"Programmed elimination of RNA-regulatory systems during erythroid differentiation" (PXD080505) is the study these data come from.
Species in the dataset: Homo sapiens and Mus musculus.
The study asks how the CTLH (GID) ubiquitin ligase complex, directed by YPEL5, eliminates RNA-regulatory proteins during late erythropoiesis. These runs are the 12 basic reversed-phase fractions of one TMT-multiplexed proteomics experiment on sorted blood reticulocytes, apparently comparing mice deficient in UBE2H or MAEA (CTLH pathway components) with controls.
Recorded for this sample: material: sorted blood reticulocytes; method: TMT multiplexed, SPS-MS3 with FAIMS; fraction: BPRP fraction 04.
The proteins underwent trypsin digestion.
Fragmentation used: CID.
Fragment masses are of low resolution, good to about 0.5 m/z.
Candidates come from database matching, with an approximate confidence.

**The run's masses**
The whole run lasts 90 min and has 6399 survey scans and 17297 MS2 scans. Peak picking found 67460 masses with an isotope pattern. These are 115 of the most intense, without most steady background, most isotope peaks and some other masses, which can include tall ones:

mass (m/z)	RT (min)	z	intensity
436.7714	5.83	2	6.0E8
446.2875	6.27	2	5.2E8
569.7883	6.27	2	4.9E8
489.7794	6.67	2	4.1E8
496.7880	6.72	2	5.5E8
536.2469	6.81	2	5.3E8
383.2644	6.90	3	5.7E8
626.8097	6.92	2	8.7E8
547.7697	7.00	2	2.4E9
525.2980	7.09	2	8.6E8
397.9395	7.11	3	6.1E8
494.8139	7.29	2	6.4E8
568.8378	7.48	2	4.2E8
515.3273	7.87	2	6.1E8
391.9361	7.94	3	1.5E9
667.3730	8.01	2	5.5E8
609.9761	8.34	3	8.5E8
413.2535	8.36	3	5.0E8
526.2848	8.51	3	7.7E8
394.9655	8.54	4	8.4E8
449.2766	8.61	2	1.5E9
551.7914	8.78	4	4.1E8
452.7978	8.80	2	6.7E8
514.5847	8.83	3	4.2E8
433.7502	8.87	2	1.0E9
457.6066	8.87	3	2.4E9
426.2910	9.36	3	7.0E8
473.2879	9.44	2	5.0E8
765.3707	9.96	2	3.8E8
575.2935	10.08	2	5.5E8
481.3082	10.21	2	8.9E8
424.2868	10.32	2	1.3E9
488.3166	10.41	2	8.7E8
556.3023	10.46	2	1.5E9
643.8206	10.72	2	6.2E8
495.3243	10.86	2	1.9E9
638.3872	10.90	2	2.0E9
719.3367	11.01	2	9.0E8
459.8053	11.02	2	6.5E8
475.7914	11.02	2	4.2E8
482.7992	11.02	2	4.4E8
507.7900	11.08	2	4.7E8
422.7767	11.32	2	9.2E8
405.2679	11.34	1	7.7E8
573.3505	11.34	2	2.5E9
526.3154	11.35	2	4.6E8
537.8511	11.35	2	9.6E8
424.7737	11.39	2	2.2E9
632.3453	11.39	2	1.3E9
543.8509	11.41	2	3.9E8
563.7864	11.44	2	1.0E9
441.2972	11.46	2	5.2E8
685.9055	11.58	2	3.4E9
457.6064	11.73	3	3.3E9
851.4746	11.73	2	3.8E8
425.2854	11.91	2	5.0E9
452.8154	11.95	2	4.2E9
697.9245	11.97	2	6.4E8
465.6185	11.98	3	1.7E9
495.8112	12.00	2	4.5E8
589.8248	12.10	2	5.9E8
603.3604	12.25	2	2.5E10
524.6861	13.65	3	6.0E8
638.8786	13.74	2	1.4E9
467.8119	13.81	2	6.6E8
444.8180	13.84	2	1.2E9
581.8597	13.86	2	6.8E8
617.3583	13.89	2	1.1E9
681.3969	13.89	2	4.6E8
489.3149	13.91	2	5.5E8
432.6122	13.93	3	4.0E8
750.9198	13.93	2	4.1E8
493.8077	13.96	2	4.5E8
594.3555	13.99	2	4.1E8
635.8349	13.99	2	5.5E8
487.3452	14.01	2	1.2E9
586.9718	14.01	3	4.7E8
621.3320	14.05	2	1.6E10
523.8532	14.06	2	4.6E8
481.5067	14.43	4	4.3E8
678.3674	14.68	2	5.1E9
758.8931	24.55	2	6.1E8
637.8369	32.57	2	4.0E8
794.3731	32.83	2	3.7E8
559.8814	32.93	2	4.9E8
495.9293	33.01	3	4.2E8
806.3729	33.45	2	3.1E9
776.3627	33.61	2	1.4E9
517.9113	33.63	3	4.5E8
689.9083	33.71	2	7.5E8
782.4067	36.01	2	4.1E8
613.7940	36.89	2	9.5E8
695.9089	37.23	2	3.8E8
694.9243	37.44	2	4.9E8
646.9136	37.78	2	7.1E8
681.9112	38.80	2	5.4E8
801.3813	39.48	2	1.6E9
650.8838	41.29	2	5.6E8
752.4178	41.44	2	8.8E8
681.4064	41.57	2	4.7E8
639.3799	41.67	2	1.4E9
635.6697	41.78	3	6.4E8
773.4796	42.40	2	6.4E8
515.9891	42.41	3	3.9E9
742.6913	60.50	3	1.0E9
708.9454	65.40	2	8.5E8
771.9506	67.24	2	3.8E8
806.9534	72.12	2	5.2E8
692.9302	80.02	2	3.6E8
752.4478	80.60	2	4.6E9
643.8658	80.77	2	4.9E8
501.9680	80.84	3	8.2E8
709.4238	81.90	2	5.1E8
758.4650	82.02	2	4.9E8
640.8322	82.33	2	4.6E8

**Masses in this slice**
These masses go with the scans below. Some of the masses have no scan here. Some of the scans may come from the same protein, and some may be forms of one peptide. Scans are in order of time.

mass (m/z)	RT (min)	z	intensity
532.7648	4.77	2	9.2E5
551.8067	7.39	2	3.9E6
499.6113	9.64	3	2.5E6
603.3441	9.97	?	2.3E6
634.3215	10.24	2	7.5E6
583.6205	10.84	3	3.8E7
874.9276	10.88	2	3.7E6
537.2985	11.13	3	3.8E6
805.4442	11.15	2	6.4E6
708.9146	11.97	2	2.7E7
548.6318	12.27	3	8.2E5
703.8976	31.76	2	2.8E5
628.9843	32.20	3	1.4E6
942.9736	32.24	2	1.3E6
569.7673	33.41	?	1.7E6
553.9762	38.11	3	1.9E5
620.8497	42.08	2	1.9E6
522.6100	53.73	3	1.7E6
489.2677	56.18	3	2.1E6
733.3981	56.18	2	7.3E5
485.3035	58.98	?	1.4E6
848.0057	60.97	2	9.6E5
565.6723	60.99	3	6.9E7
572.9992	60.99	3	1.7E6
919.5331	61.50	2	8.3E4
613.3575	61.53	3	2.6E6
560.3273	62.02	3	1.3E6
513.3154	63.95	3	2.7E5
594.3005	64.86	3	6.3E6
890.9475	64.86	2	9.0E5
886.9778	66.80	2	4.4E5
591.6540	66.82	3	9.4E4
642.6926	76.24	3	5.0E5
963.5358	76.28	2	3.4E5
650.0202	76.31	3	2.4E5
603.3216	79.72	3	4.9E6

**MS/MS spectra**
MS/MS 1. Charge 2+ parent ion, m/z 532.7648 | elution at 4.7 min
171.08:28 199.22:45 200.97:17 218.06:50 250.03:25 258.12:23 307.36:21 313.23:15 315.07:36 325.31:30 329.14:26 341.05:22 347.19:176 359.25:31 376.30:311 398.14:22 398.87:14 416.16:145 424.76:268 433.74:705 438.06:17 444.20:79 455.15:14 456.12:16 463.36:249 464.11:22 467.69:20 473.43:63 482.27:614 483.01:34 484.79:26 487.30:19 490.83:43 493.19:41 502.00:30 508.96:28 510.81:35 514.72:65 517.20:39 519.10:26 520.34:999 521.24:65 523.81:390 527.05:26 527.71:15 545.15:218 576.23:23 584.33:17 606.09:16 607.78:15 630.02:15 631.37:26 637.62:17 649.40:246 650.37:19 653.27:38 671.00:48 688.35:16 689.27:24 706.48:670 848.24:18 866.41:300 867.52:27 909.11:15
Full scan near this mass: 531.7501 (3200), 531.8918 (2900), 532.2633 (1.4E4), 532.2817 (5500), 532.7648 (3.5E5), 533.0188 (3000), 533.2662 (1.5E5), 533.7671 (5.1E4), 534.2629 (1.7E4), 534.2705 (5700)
Fragment ions:
520.34 y3
433.74 y6++
706.48 y5
482.27 y7++
523.81 precursor-H2O++
376.30 y1
866.41 y6
424.76 y6-H2O++
463.36 y2
649.40 y4
545.15 b5
416.16 b4
521.24 y3 M+1
199.22 b2
517.20 a5
325.31 y4++
171.08 a2
867.52 y6 M+1
631.37 y4-H2O
689.27 b7
398.14 b4-H2O
650.37 y4 M+1
Rank 1: TPC[Carbamidomethyl]GEGSK[TMT6plex], 99%

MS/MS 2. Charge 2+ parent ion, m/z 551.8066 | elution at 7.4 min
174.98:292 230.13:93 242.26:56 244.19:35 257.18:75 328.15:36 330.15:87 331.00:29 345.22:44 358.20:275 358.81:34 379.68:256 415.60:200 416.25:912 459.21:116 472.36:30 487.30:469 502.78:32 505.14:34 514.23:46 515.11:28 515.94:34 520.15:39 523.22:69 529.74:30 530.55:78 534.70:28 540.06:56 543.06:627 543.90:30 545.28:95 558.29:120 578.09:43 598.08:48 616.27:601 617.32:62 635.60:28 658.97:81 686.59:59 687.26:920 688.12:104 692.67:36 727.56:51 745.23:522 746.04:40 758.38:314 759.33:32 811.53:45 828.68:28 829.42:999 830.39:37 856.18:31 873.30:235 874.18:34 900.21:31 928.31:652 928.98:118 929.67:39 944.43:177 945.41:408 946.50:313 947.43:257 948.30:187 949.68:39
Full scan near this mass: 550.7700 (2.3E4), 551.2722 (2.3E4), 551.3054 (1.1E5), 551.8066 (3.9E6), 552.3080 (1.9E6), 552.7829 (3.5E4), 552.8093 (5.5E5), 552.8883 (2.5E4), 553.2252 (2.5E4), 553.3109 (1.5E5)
Fragment ions:
829.42 b6
687.26 b4
416.25 y4
543.06 precursor-H2O++
616.27 y6
745.23 y7
487.30 b2
758.38 b5
174.98 y1
358.20 b1
558.29 b3
459.21 a2
688.12 b4 M+1
545.28 y5
330.15 a1
257.18 y2-NH3
617.32 y6 M+1
345.22 y3
746.04 y7 M+1
830.39 b6 M+1
328.15 y3-NH3
759.33 b5 M+1
Rank 1: [TMT6plex]-QEAEAAVR, 99%

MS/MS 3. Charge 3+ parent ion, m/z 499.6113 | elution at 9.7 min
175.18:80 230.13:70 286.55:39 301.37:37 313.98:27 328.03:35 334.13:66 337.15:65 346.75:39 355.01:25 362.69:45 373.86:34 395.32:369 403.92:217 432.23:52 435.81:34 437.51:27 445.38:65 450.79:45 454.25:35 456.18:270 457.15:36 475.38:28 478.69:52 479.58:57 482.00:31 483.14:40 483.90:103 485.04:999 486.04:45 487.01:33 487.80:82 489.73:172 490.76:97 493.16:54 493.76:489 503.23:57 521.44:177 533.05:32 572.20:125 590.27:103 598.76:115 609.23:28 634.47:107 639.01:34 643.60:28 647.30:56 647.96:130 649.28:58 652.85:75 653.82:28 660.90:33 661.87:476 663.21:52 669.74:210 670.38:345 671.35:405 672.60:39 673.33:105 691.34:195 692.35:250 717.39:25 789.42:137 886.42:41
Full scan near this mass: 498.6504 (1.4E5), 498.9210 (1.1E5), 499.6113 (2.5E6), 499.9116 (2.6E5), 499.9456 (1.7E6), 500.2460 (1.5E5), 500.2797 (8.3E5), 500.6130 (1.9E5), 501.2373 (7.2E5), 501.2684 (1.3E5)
Fragment ions:
493.76 precursor-H2O+++
661.87 b11++
456.18 y4
692.35 y6-NH3
403.92 y7++
691.34 b5
521.44 b8++
789.42 y7-NH3
572.20 b4-H2O
598.76 y11++
673.33 b5-H2O
590.27 b4
175.18 y1
503.23 b3
432.23 b2
301.37 b1
457.15 y4 M+1
454.25 y8++
Rank 1: [TMT6plex]-AMASTPPRPPSR, 99%

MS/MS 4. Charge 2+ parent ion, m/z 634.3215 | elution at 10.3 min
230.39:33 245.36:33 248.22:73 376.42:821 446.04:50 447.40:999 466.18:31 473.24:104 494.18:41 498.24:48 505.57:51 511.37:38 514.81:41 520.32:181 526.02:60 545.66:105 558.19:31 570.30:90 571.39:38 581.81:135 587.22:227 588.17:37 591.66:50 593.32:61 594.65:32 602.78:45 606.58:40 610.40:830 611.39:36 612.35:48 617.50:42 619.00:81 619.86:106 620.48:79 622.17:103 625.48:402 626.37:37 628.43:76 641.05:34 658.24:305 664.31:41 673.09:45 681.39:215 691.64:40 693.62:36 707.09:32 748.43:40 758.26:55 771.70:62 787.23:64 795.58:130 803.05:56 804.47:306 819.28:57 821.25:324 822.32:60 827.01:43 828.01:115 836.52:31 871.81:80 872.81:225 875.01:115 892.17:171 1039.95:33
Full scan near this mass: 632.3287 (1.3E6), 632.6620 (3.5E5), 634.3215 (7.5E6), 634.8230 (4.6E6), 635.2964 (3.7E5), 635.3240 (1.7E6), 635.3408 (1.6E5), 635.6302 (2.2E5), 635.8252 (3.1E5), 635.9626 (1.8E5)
Fragment ions:
447.40 y2
610.40 y3
376.42 y1
625.48 precursor-H2O++
821.25 b7
658.24 b6
587.22 b5
681.39 y4
520.32 y7++
892.17 b8
795.58 y5
473.24 b4
570.30 b5-NH3
593.32 y3-NH3
822.32 b7 M+1
664.31 y4-NH3
571.39 b5-NH3 M+1
588.17 b5 M+1
611.39 y3 M+1
Rank 1: DIDENAYAK[TMT6plex], 99%

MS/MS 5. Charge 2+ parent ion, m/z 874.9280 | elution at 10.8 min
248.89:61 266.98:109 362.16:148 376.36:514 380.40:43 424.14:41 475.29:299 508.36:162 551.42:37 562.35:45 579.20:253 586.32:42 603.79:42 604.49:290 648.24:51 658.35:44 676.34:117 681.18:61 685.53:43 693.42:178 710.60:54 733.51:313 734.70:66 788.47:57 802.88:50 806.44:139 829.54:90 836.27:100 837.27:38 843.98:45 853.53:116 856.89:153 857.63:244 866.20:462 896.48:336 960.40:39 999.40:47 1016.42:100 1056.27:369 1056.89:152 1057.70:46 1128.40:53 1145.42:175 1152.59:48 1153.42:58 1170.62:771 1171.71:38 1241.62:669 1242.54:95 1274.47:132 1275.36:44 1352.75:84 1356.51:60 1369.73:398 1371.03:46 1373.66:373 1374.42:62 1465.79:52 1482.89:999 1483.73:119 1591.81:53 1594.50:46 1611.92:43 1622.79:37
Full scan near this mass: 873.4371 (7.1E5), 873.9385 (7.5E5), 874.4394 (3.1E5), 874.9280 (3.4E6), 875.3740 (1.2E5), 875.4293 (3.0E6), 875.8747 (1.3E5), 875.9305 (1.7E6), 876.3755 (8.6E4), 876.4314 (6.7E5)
Fragment ions:
1482.89 y10
1170.62 y7
1241.62 y8
376.36 y1
866.20 precursor-H2O++
1369.73 y9
1373.66 b11
1056.27 y6
896.48 y5
733.51 y4
475.29 y2
604.49 y3
579.20 b5
693.42 b6
1145.42 b9
508.36 b4
362.16 b3-H2O
806.44 y11++
1274.47 b10
1483.73 y10 M+1
676.34 b6-NH3
853.53 b7
266.98 b2
1016.42 b8
836.27 b7-NH3
1242.54 y8 M+1
1352.75 y9-NH3
734.70 y4 M+1
1356.51 b11-NH3
1128.40 b9-NH3
1465.79 y10-NH3
1152.59 y7-H2O
999.40 b8-NH3
562.35 b5-NH3
1275.36 b10 M+1
380.40 b3
685.53 y9++
1611.92 y11
837.27 b7-NH3 M+1
1171.71 y7 M+1
551.42 a5
Rank 1: HELQANC[Carbamidomethyl]YEEVK[TMT6plex], 99%

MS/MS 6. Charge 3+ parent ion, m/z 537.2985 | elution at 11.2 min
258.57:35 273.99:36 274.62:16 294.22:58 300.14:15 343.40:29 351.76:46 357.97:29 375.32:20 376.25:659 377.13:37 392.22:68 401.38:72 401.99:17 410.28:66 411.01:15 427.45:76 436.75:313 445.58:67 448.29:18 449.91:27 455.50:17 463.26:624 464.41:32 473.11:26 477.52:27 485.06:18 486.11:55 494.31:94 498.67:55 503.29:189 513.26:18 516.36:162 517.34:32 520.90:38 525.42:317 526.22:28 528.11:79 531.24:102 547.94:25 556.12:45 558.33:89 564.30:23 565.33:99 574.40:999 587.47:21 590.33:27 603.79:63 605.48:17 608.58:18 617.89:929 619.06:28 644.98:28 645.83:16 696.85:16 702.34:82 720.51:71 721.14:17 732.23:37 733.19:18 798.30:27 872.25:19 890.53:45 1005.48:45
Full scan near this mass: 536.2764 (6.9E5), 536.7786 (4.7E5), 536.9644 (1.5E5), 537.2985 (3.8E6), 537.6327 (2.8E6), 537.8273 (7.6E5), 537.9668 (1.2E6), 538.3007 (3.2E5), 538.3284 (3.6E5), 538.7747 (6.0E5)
Fragment ions:
574.40 b11++
617.89 b12++
376.25 y1
463.26 y2
436.75 b8-H2O++
503.29 b9++
516.36 y3-H2O
531.24 precursor-H2O+++
565.33 b11-H2O++
494.31 b9-H2O++
558.33 b4
702.34 y5-H2O
720.51 y5
410.28 b7++
890.53 b8
1005.48 b9
377.13 y1 M+1
464.41 y2 M+1
343.40 b1
Rank 1: [TMT6plex]-IGSASSSADAASK[TMT6plex], 99%

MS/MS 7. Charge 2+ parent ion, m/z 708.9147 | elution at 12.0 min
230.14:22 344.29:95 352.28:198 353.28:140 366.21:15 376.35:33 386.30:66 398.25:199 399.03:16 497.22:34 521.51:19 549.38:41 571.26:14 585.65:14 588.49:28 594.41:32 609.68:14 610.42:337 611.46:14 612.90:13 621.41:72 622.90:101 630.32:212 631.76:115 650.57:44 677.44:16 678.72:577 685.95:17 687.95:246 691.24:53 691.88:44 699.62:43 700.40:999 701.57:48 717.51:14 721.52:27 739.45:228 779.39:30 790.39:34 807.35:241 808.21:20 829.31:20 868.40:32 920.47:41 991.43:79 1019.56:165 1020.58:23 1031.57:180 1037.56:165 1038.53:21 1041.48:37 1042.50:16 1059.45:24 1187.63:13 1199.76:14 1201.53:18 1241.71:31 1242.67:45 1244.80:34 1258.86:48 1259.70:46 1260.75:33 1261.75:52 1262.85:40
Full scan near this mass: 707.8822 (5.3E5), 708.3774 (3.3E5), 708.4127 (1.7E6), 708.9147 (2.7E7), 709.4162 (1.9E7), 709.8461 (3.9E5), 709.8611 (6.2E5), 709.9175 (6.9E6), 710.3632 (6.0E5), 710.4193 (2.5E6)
Fragment ions: none made
Rank 1: not identified

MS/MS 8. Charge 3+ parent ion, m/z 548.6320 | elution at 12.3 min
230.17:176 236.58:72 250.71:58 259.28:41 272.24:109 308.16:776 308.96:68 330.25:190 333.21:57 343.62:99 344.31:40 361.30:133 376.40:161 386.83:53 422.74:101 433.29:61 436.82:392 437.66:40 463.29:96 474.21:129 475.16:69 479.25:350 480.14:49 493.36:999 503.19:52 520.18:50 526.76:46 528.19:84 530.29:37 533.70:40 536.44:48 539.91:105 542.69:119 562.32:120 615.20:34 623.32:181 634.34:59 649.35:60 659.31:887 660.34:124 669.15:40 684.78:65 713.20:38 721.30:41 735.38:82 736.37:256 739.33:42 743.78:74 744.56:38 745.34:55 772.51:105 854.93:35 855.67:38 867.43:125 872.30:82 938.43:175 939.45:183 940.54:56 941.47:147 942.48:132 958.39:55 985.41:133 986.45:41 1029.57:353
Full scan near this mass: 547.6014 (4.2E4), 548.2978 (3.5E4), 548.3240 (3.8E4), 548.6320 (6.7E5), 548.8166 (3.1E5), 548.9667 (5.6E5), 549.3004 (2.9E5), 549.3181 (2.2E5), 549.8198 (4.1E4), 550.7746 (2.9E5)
Fragment ions:
493.36 b6++
659.31 y6
308.16 b3++
436.82 b5++
1029.57 y9
330.25 y6++ or y3-NH3
941.47 y8-NH3
985.41 b6
660.34 y6 M+1
562.32 y5
542.69 precursor-H2O+++
772.51 y7
343.62 b4++
735.38 b11++
872.30 b5
649.35 b9++
250.71 b2++
958.39 y8
386.83 y7++
986.45 b6 M+1
Rank 1: [TMT6plex]-RNDAWLPSQATR, 99%

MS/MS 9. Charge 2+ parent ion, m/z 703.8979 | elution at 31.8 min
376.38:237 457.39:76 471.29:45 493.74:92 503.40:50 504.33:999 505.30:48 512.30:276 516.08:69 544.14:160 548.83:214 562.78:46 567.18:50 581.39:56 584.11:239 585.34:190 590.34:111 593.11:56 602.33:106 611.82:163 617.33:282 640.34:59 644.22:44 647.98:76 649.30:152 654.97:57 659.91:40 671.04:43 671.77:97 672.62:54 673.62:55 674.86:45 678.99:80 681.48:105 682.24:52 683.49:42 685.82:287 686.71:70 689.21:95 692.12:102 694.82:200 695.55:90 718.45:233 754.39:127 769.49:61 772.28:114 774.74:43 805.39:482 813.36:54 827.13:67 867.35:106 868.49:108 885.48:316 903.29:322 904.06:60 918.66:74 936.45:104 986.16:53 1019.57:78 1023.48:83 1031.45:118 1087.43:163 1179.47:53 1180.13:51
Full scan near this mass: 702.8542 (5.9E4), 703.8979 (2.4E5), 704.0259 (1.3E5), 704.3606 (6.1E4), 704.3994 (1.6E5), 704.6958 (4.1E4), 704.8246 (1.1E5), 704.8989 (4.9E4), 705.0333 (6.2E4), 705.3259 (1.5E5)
Fragment ions:
504.33 y2
805.39 y5
903.29 b8
885.48 b8-H2O
617.33 y3
584.11 b5-H2O
376.38 y1
718.45 y4
694.82 precursor-H2O++
1031.45 b9
772.28 b7-H2O
590.34 y8++
602.33 b5
689.21 b6
1019.57 y7
918.66 y6
1179.47 y8
505.30 y2 M+1
471.29 b4-H2O
Rank 1: NIC[Carbamidomethyl]TLSTIQK[TMT6plex], 99%

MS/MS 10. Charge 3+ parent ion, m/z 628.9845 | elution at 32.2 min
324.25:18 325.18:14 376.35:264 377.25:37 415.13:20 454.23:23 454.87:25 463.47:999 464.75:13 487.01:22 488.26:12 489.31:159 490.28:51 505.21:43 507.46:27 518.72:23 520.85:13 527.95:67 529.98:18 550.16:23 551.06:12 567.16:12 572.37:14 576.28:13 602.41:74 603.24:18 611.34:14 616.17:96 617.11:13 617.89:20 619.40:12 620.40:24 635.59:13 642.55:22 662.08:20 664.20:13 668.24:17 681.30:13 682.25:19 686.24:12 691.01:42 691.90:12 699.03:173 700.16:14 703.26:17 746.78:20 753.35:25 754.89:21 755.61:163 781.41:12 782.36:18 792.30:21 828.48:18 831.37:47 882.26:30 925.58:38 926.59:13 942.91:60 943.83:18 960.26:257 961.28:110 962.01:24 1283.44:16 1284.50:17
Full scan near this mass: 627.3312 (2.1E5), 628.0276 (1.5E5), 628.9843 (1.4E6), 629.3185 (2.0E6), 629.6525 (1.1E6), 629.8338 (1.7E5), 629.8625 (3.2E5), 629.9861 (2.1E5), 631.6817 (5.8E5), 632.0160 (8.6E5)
Fragment ions:
463.47 y6++
376.35 y1
960.26 b8
699.03 b12++
755.61 b13++ or y11-H2O++
489.31 y2
961.28 b8 M+1
616.17 b5
602.41 y3
527.95 y7++
490.28 y2 M+1
831.37 b7
691.01 y10-H2O++
925.58 y6
377.25 y1 M+1
487.01 b4
603.24 y3 M+1
1283.44 b11
617.11 b5 M+1
926.59 y6 M+1
Rank 1: NQDEESQEPPELLK[TMT6plex], 99%

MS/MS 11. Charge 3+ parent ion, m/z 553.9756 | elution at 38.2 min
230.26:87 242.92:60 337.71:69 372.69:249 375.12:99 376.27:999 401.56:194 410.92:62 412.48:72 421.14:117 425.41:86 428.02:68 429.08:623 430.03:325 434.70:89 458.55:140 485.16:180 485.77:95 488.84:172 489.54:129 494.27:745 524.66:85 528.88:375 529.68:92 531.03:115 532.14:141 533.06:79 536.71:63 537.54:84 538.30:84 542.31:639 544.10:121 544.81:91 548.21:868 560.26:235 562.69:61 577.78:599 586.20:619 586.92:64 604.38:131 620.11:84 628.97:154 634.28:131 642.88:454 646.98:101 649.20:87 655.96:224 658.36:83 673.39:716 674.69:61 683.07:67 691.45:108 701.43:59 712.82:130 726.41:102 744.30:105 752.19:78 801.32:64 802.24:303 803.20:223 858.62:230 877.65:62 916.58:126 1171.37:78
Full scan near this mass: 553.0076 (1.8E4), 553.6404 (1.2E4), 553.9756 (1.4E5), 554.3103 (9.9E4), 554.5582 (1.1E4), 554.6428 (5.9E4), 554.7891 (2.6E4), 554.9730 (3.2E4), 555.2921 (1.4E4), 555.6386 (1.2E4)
Fragment ions:
376.27 y1
548.21 precursor-H2O+++
494.27 y7++ or b7++
673.39 y4 or b4
586.20 b9++
642.88 b10++
528.88 b8++
372.69 y5++
560.26 b3
858.62 y6
604.38 y3
916.58 b6
744.30 y5
726.41 y5-H2O
Rank 1: [TMT6plex]-QAMLENAS[Dehydrated]DIK[TMT6plex], 30%

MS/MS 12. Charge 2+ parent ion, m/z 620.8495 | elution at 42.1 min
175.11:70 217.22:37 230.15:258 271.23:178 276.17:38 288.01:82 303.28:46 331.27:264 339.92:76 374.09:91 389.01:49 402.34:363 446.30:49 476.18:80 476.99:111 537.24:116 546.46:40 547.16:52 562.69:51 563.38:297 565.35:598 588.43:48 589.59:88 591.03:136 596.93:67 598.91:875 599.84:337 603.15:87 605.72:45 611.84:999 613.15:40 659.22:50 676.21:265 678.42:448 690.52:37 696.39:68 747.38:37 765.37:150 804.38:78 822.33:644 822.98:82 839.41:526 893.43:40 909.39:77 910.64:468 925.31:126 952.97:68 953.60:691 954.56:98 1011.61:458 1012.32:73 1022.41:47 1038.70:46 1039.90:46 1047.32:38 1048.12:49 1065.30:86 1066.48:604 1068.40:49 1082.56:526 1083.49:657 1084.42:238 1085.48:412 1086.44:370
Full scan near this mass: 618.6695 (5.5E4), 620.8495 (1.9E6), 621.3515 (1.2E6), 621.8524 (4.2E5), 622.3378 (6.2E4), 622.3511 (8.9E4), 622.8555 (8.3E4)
Fragment ions:
611.84 precursor-H2O++
953.60 b7
822.33 b6
1066.48 b8
565.35 b3
839.41 y7
910.64 y8
678.42 b4
402.34 b2
563.38 y5
676.21 y6
331.27 b1
271.23 y2-NH3
765.37 b5
537.24 a3
954.56 b7 M+1
374.09 a2
288.01 y2
476.18 y4
804.38 b6-H2O
175.11 y1
1038.70 a8
303.28 a1
893.43 y8-NH3
747.38 b5-H2O
Rank 1: [TMT6plex]-TAYLSGMLR, 99%

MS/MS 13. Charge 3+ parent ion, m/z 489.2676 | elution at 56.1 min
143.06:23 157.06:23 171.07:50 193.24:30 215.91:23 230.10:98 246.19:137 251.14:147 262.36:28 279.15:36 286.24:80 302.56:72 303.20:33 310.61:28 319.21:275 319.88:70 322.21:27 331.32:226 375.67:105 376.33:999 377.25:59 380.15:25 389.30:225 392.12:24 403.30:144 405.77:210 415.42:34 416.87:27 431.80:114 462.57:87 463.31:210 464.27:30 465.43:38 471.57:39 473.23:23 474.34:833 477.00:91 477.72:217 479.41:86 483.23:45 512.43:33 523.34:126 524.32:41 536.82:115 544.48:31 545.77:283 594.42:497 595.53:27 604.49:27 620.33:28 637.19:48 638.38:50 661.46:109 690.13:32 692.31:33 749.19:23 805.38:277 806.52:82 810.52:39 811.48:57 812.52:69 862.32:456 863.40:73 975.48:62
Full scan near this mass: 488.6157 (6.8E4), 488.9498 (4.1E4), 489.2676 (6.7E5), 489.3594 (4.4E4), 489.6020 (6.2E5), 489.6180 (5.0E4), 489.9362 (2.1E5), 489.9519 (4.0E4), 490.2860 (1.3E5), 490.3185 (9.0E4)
Fragment ions:
376.33 y1
474.34 y2-NH3
594.42 y8++
862.32 b7
545.77 b9++
805.38 b6
331.32 y4++
251.14 a2
403.30 b6++
246.19 y2++
536.82 b9-H2O++
431.80 b7++
661.46 y4
479.41 b8-H2O++
806.52 b6 M+1
863.40 b7 M+1
975.48 b8
377.25 y1 M+1
279.15 b2
692.31 b5
604.49 y3
473.23 y2-H2O
Rank 1: DYYHILGIDK[TMT6plex], 99%

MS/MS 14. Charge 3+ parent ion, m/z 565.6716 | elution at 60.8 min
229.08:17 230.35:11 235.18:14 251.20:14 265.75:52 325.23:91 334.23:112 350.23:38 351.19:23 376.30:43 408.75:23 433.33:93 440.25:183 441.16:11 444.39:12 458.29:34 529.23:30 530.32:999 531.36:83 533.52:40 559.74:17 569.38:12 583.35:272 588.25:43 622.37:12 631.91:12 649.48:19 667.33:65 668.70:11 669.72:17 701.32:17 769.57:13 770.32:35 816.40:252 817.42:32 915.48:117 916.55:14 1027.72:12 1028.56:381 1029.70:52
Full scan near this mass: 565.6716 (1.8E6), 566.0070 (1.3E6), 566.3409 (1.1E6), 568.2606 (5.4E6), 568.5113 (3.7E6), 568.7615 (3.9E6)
Fragment ions:
530.32 y3
1028.56 b7
583.35 b8++
816.40 b5
440.25 y6++
915.48 b6
334.23 y4++
433.33 y2
531.36 y3 M+1
667.33 y4
265.75 y3++
1029.70 b7 M+1
376.30 y1
588.25 b3
458.29 b6++
817.42 b5 M+1
408.75 b5++
916.55 b6 M+1
Rank 1: [TMT6plex]-QMVIDVLHPGK[TMT6plex], 99%

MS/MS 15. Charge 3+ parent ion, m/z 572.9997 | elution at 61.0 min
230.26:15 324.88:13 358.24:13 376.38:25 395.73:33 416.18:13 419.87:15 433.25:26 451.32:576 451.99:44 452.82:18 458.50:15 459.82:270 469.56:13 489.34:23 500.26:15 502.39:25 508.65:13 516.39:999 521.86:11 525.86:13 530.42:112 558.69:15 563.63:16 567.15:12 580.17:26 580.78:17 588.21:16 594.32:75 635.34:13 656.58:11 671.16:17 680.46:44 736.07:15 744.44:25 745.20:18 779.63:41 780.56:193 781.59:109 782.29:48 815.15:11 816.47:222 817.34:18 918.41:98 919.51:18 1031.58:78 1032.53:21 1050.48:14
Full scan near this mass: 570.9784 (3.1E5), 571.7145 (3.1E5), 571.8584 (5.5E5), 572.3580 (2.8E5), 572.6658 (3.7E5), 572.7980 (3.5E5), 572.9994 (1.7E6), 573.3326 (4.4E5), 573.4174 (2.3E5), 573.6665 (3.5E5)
Fragment ions: none made
Rank 1: unidentified

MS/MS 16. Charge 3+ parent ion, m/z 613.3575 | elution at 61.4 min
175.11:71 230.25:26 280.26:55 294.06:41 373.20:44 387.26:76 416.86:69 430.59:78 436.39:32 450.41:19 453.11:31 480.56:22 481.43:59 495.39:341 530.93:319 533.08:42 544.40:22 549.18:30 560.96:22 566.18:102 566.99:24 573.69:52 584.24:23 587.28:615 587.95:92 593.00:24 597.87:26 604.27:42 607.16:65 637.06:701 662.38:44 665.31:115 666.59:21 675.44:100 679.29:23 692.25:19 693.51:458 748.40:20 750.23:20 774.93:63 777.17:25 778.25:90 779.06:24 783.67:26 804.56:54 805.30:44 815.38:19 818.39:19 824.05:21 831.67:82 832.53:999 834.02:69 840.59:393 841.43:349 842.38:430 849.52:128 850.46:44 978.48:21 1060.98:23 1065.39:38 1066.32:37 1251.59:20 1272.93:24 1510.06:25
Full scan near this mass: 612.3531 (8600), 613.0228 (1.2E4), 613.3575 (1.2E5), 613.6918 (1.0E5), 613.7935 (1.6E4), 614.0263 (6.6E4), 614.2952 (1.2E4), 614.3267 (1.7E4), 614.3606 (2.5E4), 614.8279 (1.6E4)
Fragment ions:
832.53 b10++ or a3
637.06 b7++
587.28 b1 or b6++
693.51 b8++
842.38 b3-H2O
495.39 b4++
530.93 b5++
849.52 y7
665.31 y5
566.18 y4
778.25 y6
387.26 b2++
175.11 y1
774.93 b9++
850.46 y7 M+1
1065.39 y9
453.11 y3
549.18 y4-NH3
779.06 y6 M+1
566.99 y4 M+1
978.48 y8
1251.59 y10
Rank 1: [TMT6plex]-K[TMT6plex]WSEALVLYDR, 99%

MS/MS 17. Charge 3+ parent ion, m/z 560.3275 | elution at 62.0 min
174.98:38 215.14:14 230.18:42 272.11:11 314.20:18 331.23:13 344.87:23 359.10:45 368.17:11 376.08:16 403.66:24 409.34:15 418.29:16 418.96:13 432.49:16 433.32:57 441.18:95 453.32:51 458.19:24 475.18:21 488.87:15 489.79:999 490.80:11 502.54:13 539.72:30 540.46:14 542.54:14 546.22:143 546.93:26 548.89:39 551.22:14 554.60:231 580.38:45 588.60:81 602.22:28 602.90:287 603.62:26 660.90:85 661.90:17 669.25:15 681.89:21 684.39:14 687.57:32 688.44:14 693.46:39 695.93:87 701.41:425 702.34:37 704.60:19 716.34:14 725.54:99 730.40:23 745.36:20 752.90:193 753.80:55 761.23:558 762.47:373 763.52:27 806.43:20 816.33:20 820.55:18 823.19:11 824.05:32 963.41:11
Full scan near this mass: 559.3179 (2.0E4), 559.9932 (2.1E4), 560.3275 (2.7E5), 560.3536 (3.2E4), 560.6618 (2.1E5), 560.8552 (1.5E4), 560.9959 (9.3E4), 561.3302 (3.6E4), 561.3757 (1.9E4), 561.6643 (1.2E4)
Fragment ions:
489.79 b4++
701.41 y5
602.90 b6++
554.60 precursor-H2O+++
752.90 b8++
546.22 b5++
441.18 y8+++
695.93 b7++
660.90 y8++
359.10 b1
174.98 y1
702.34 y5 M+1
458.19 y3-NH3
475.18 y3
816.33 y6
Rank 1: [TMT6plex]-EK[TMT6plex]FDLIWNR, 99%

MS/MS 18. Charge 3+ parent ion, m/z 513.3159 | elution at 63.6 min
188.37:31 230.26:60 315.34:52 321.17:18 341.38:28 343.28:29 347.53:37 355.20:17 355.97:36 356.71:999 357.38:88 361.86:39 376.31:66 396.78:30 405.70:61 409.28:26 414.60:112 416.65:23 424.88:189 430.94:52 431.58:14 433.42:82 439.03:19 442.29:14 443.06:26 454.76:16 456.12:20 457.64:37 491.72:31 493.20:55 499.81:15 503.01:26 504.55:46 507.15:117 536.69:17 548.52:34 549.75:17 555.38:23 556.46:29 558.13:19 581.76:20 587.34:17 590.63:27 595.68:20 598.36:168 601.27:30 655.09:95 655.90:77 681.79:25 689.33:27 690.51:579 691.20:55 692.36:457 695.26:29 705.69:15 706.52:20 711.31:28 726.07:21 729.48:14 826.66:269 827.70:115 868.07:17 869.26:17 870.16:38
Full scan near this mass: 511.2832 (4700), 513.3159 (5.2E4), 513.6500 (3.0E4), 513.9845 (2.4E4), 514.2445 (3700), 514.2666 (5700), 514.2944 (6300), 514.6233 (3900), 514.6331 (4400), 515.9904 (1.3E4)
Fragment ions: none made
Rank 1: no reliable match

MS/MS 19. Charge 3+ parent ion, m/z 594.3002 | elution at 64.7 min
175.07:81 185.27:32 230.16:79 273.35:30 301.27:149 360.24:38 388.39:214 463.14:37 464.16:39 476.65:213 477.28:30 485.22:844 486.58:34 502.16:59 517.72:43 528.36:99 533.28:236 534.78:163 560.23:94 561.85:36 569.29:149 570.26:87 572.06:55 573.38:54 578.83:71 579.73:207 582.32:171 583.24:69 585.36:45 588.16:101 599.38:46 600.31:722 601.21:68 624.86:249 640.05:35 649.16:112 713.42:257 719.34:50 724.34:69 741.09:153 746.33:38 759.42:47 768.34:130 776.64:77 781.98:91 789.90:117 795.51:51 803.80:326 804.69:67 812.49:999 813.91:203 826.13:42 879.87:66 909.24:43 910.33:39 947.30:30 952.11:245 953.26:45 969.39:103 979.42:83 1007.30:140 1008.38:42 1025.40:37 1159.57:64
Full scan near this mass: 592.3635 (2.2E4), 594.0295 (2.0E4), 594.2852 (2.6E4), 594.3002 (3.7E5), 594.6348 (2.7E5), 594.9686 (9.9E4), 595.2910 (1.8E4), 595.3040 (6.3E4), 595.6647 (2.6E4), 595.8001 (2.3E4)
Fragment ions:
812.49 b6
485.22 y8++ or b3
600.31 b4
803.80 b13++
713.42 b5
624.86 b10++
533.28 y4
476.65 y8-NH3++ or y8-H2O++
582.32 b4-H2O or y10-H2O++
534.78 y9++
741.09 y13++
301.27 b1
768.34 b12++
649.16 y11++
969.39 y8
175.07 y1
724.34 y6-NH3
601.21 b4 M+1
759.42 b12-H2O++
360.24 a2
Rank 1: [TMT6plex]-ASPDLVPMGEWTAR plus a sodium ion in place of a proton (+21.982 Da), site not determined, 90%

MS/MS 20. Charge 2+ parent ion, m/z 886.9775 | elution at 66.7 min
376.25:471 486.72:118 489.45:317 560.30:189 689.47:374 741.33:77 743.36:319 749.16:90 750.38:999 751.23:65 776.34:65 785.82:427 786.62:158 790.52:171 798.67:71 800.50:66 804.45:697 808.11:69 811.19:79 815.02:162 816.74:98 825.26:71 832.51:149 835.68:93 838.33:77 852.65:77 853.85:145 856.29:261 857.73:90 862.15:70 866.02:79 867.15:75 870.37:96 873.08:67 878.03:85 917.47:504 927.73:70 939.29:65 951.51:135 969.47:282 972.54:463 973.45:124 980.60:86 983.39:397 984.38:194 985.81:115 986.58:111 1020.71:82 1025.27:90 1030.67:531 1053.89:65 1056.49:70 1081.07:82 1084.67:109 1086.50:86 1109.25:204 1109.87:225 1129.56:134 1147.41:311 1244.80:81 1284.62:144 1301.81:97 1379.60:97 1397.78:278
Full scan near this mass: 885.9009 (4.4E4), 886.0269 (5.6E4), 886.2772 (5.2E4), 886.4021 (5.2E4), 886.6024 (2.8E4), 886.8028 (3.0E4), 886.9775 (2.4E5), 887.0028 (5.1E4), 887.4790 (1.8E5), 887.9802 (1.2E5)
Fragment ions:
750.38 y12++
804.45 y5
1030.67 y7
917.47 y6
376.25 y1
785.82 y13++
689.47 y4
743.36 b8
489.45 y2
969.47 b10
1397.78 b14
856.29 b9
560.30 y3
1284.62 b13
951.51 b10-H2O
1129.56 y8
1379.60 b14-H2O
1301.81 y10
878.03 precursor-H2O++
1244.80 y9
838.33 b9-H2O
1056.49 a11
Rank 1: SDAPTGDVLLDEALK[TMT6plex], 99%

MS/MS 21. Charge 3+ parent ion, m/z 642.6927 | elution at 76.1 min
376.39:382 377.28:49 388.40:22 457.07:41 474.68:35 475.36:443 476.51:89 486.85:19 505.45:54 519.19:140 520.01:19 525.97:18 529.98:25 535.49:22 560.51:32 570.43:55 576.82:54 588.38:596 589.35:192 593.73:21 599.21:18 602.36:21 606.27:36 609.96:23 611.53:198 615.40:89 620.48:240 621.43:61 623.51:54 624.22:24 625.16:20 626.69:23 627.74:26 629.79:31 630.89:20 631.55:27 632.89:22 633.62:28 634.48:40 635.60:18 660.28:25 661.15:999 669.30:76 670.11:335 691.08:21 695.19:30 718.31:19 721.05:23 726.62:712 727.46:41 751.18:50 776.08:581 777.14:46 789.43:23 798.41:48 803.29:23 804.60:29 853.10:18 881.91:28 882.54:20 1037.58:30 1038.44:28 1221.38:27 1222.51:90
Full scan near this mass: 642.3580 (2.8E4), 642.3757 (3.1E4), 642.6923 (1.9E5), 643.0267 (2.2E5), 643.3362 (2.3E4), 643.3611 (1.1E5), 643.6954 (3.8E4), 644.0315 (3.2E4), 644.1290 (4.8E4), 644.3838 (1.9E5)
Fragment ions:
661.15 b10-H2O++
726.62 b11++
588.38 y3
776.08 b12++
475.36 y2
376.39 y1
670.11 b10++
620.48 b9++ or y10-H2O++
611.53 b9-H2O++
589.35 y3 M+1
519.19 b7++
476.51 y2 M+1
669.30 b3
570.43 y3-H2O
576.82 b8++
377.28 y1 M+1
1037.58 b7
Rank 1: [TMT6plex]-YEFPDGVDSVIVK[TMT6plex], 99%

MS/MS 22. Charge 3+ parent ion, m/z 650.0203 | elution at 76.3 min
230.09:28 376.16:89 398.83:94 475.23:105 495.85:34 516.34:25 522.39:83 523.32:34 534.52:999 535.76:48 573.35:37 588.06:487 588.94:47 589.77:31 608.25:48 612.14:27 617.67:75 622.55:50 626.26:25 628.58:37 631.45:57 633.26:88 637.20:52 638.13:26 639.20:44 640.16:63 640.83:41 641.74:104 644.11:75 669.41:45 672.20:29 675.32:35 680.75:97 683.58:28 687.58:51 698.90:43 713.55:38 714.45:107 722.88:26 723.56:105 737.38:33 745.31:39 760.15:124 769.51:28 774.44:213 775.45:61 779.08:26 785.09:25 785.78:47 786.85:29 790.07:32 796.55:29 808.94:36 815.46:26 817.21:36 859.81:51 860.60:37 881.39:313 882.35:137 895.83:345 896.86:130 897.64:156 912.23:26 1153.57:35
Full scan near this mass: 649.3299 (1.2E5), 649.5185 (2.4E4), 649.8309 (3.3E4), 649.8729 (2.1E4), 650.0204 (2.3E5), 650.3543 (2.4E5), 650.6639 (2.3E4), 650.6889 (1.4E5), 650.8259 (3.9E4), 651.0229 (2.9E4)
Compared with scan 21, the neutral mass is about 21.98 Da heavier. Recurring here: scan 21's y1 and y2. Moved by the same mass, divided by the ion's charge: scan 21's b8++ to 588.06, b10++ to 680.75, b11++ to 737.38.
Fragment ions:
534.52 y8++
588.06 b8++
881.39 b5
774.44 y5
882.35 b5 M+1
475.23 y2
680.75 b10++
376.16 y1
522.39 b2
775.45 y5 M+1
523.32 b2 M+1
737.38 b11++
Rank 1: [TMT6plex]-YEFPDGVDSVIVK[TMT6plex] + a sodium ion in place of a proton (+21.982 Da) (site open), 90%

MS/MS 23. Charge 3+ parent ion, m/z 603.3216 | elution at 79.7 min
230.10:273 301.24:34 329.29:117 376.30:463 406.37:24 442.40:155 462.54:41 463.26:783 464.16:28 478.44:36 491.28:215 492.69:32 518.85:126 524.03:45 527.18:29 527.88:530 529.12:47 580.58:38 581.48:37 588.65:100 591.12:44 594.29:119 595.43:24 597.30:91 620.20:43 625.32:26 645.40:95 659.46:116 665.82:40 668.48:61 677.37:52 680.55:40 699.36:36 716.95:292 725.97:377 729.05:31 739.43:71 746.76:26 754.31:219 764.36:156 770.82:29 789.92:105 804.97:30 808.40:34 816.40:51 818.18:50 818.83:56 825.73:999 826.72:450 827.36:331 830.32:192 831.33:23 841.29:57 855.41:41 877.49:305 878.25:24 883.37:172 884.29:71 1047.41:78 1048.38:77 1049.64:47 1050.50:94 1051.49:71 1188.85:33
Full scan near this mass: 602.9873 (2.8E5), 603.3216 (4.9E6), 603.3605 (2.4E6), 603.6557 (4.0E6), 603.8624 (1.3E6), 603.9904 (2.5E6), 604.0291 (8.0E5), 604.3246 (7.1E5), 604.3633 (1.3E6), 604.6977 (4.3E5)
Fragment ions: none made
Rank 1: unknown

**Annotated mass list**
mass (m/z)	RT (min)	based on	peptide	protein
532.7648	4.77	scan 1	TPC[Carbamidomethyl]GEGSK[TMT6plex]	Rps20
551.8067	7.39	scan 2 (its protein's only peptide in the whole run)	[TMT6plex]-QEAEAAVR	Dnajc11 (rests on one peptide)
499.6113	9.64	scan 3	[TMT6plex]-AMASTPPRPPSR	Birc6
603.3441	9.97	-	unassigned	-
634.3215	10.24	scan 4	DIDENAYAK[TMT6plex]	Psmd2
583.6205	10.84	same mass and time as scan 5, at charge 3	HELQANC[Carbamidomethyl]YEEVK[TMT6plex]	Cfl1
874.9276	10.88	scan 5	HELQANC[Carbamidomethyl]YEEVK[TMT6plex]	Cfl1
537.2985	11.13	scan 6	[TMT6plex]-IGSASSSADAASK[TMT6plex]	Birc6
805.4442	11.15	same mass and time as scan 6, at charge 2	[TMT6plex]-IGSASSSADAASK[TMT6plex]	Birc6
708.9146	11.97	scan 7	unassigned	-
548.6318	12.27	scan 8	[TMT6plex]-RNDAWLPSQATR	Trappc12
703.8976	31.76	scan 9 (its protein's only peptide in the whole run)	NIC[Carbamidomethyl]TLSTIQK[TMT6plex]	Wipi1 (rests on one peptide)
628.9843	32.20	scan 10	NQDEESQEPPELLK[TMT6plex]	Abcf1
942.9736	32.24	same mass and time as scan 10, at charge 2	NQDEESQEPPELLK[TMT6plex]	Abcf1
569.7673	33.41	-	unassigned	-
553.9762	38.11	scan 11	[TMT6plex]-QAMLENAS[Dehydrated]DIK[TMT6plex] (only a guess)	Abcf1, if the peptide is right
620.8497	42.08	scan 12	[TMT6plex]-TAYLSGMLR	Srp68
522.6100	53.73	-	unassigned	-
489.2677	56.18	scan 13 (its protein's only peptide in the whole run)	DYYHILGIDK[TMT6plex]	Dnajb4 (rests on one peptide)
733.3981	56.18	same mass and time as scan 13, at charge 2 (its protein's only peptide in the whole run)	DYYHILGIDK[TMT6plex]	Dnajb4 (rests on one peptide)
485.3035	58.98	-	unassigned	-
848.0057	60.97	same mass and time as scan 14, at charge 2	[TMT6plex]-QMVIDVLHPGK[TMT6plex]	Rps24
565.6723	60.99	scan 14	[TMT6plex]-QMVIDVLHPGK[TMT6plex]	Rps24
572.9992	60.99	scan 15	unassigned	-
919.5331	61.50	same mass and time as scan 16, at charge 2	[TMT6plex]-K[TMT6plex]WSEALVLYDR	Srp68
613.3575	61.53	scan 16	[TMT6plex]-K[TMT6plex]WSEALVLYDR	Srp68
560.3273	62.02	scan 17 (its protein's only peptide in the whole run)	[TMT6plex]-EK[TMT6plex]FDLIWNR	Atpaf1 (rests on one peptide)
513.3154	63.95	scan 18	unassigned	-
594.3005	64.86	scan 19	[TMT6plex]-ASPDLVPMGEWTAR and a sodium ion in place of a proton (+21.982 Da), position not fixed by the fragments	Ap2a1
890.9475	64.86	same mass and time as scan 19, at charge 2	[TMT6plex]-ASPDLVPMGEWTAR and a sodium ion in place of a proton (+21.982 Da), position not fixed by the fragments	Ap2a1
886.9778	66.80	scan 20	SDAPTGDVLLDEALK[TMT6plex]	Golph3
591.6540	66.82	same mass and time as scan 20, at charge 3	SDAPTGDVLLDEALK[TMT6plex]	Golph3
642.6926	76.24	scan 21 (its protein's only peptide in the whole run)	[TMT6plex]-YEFPDGVDSVIVK[TMT6plex]	Sidt2 (rests on one peptide)
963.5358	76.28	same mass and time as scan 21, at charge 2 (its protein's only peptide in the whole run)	[TMT6plex]-YEFPDGVDSVIVK[TMT6plex]	Sidt2 (rests on one peptide)
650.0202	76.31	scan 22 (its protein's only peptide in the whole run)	[TMT6plex]-YEFPDGVDSVIVK[TMT6plex] with a sodium ion in place of a proton (+21.982 Da) (unlocalised)	Sidt2 (rests on one peptide)
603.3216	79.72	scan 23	unassigned	-

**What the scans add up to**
- Scans 3 and 6: 2 peptides of Dual E2 ubiquitin-conjugating enzyme/E3 ubiquitin-protein ligase BIRC6 (Birc6, O88738). These scans cover residues 3950-3961 and 3970-3982 of its 4882 residues.
- Scans 12 and 16: 2 peptides of Signal recognition particle subunit SRP68 (Srp68, Q8BMA6). These scans cover residues 189-197 and 477-487 of its 625 residues.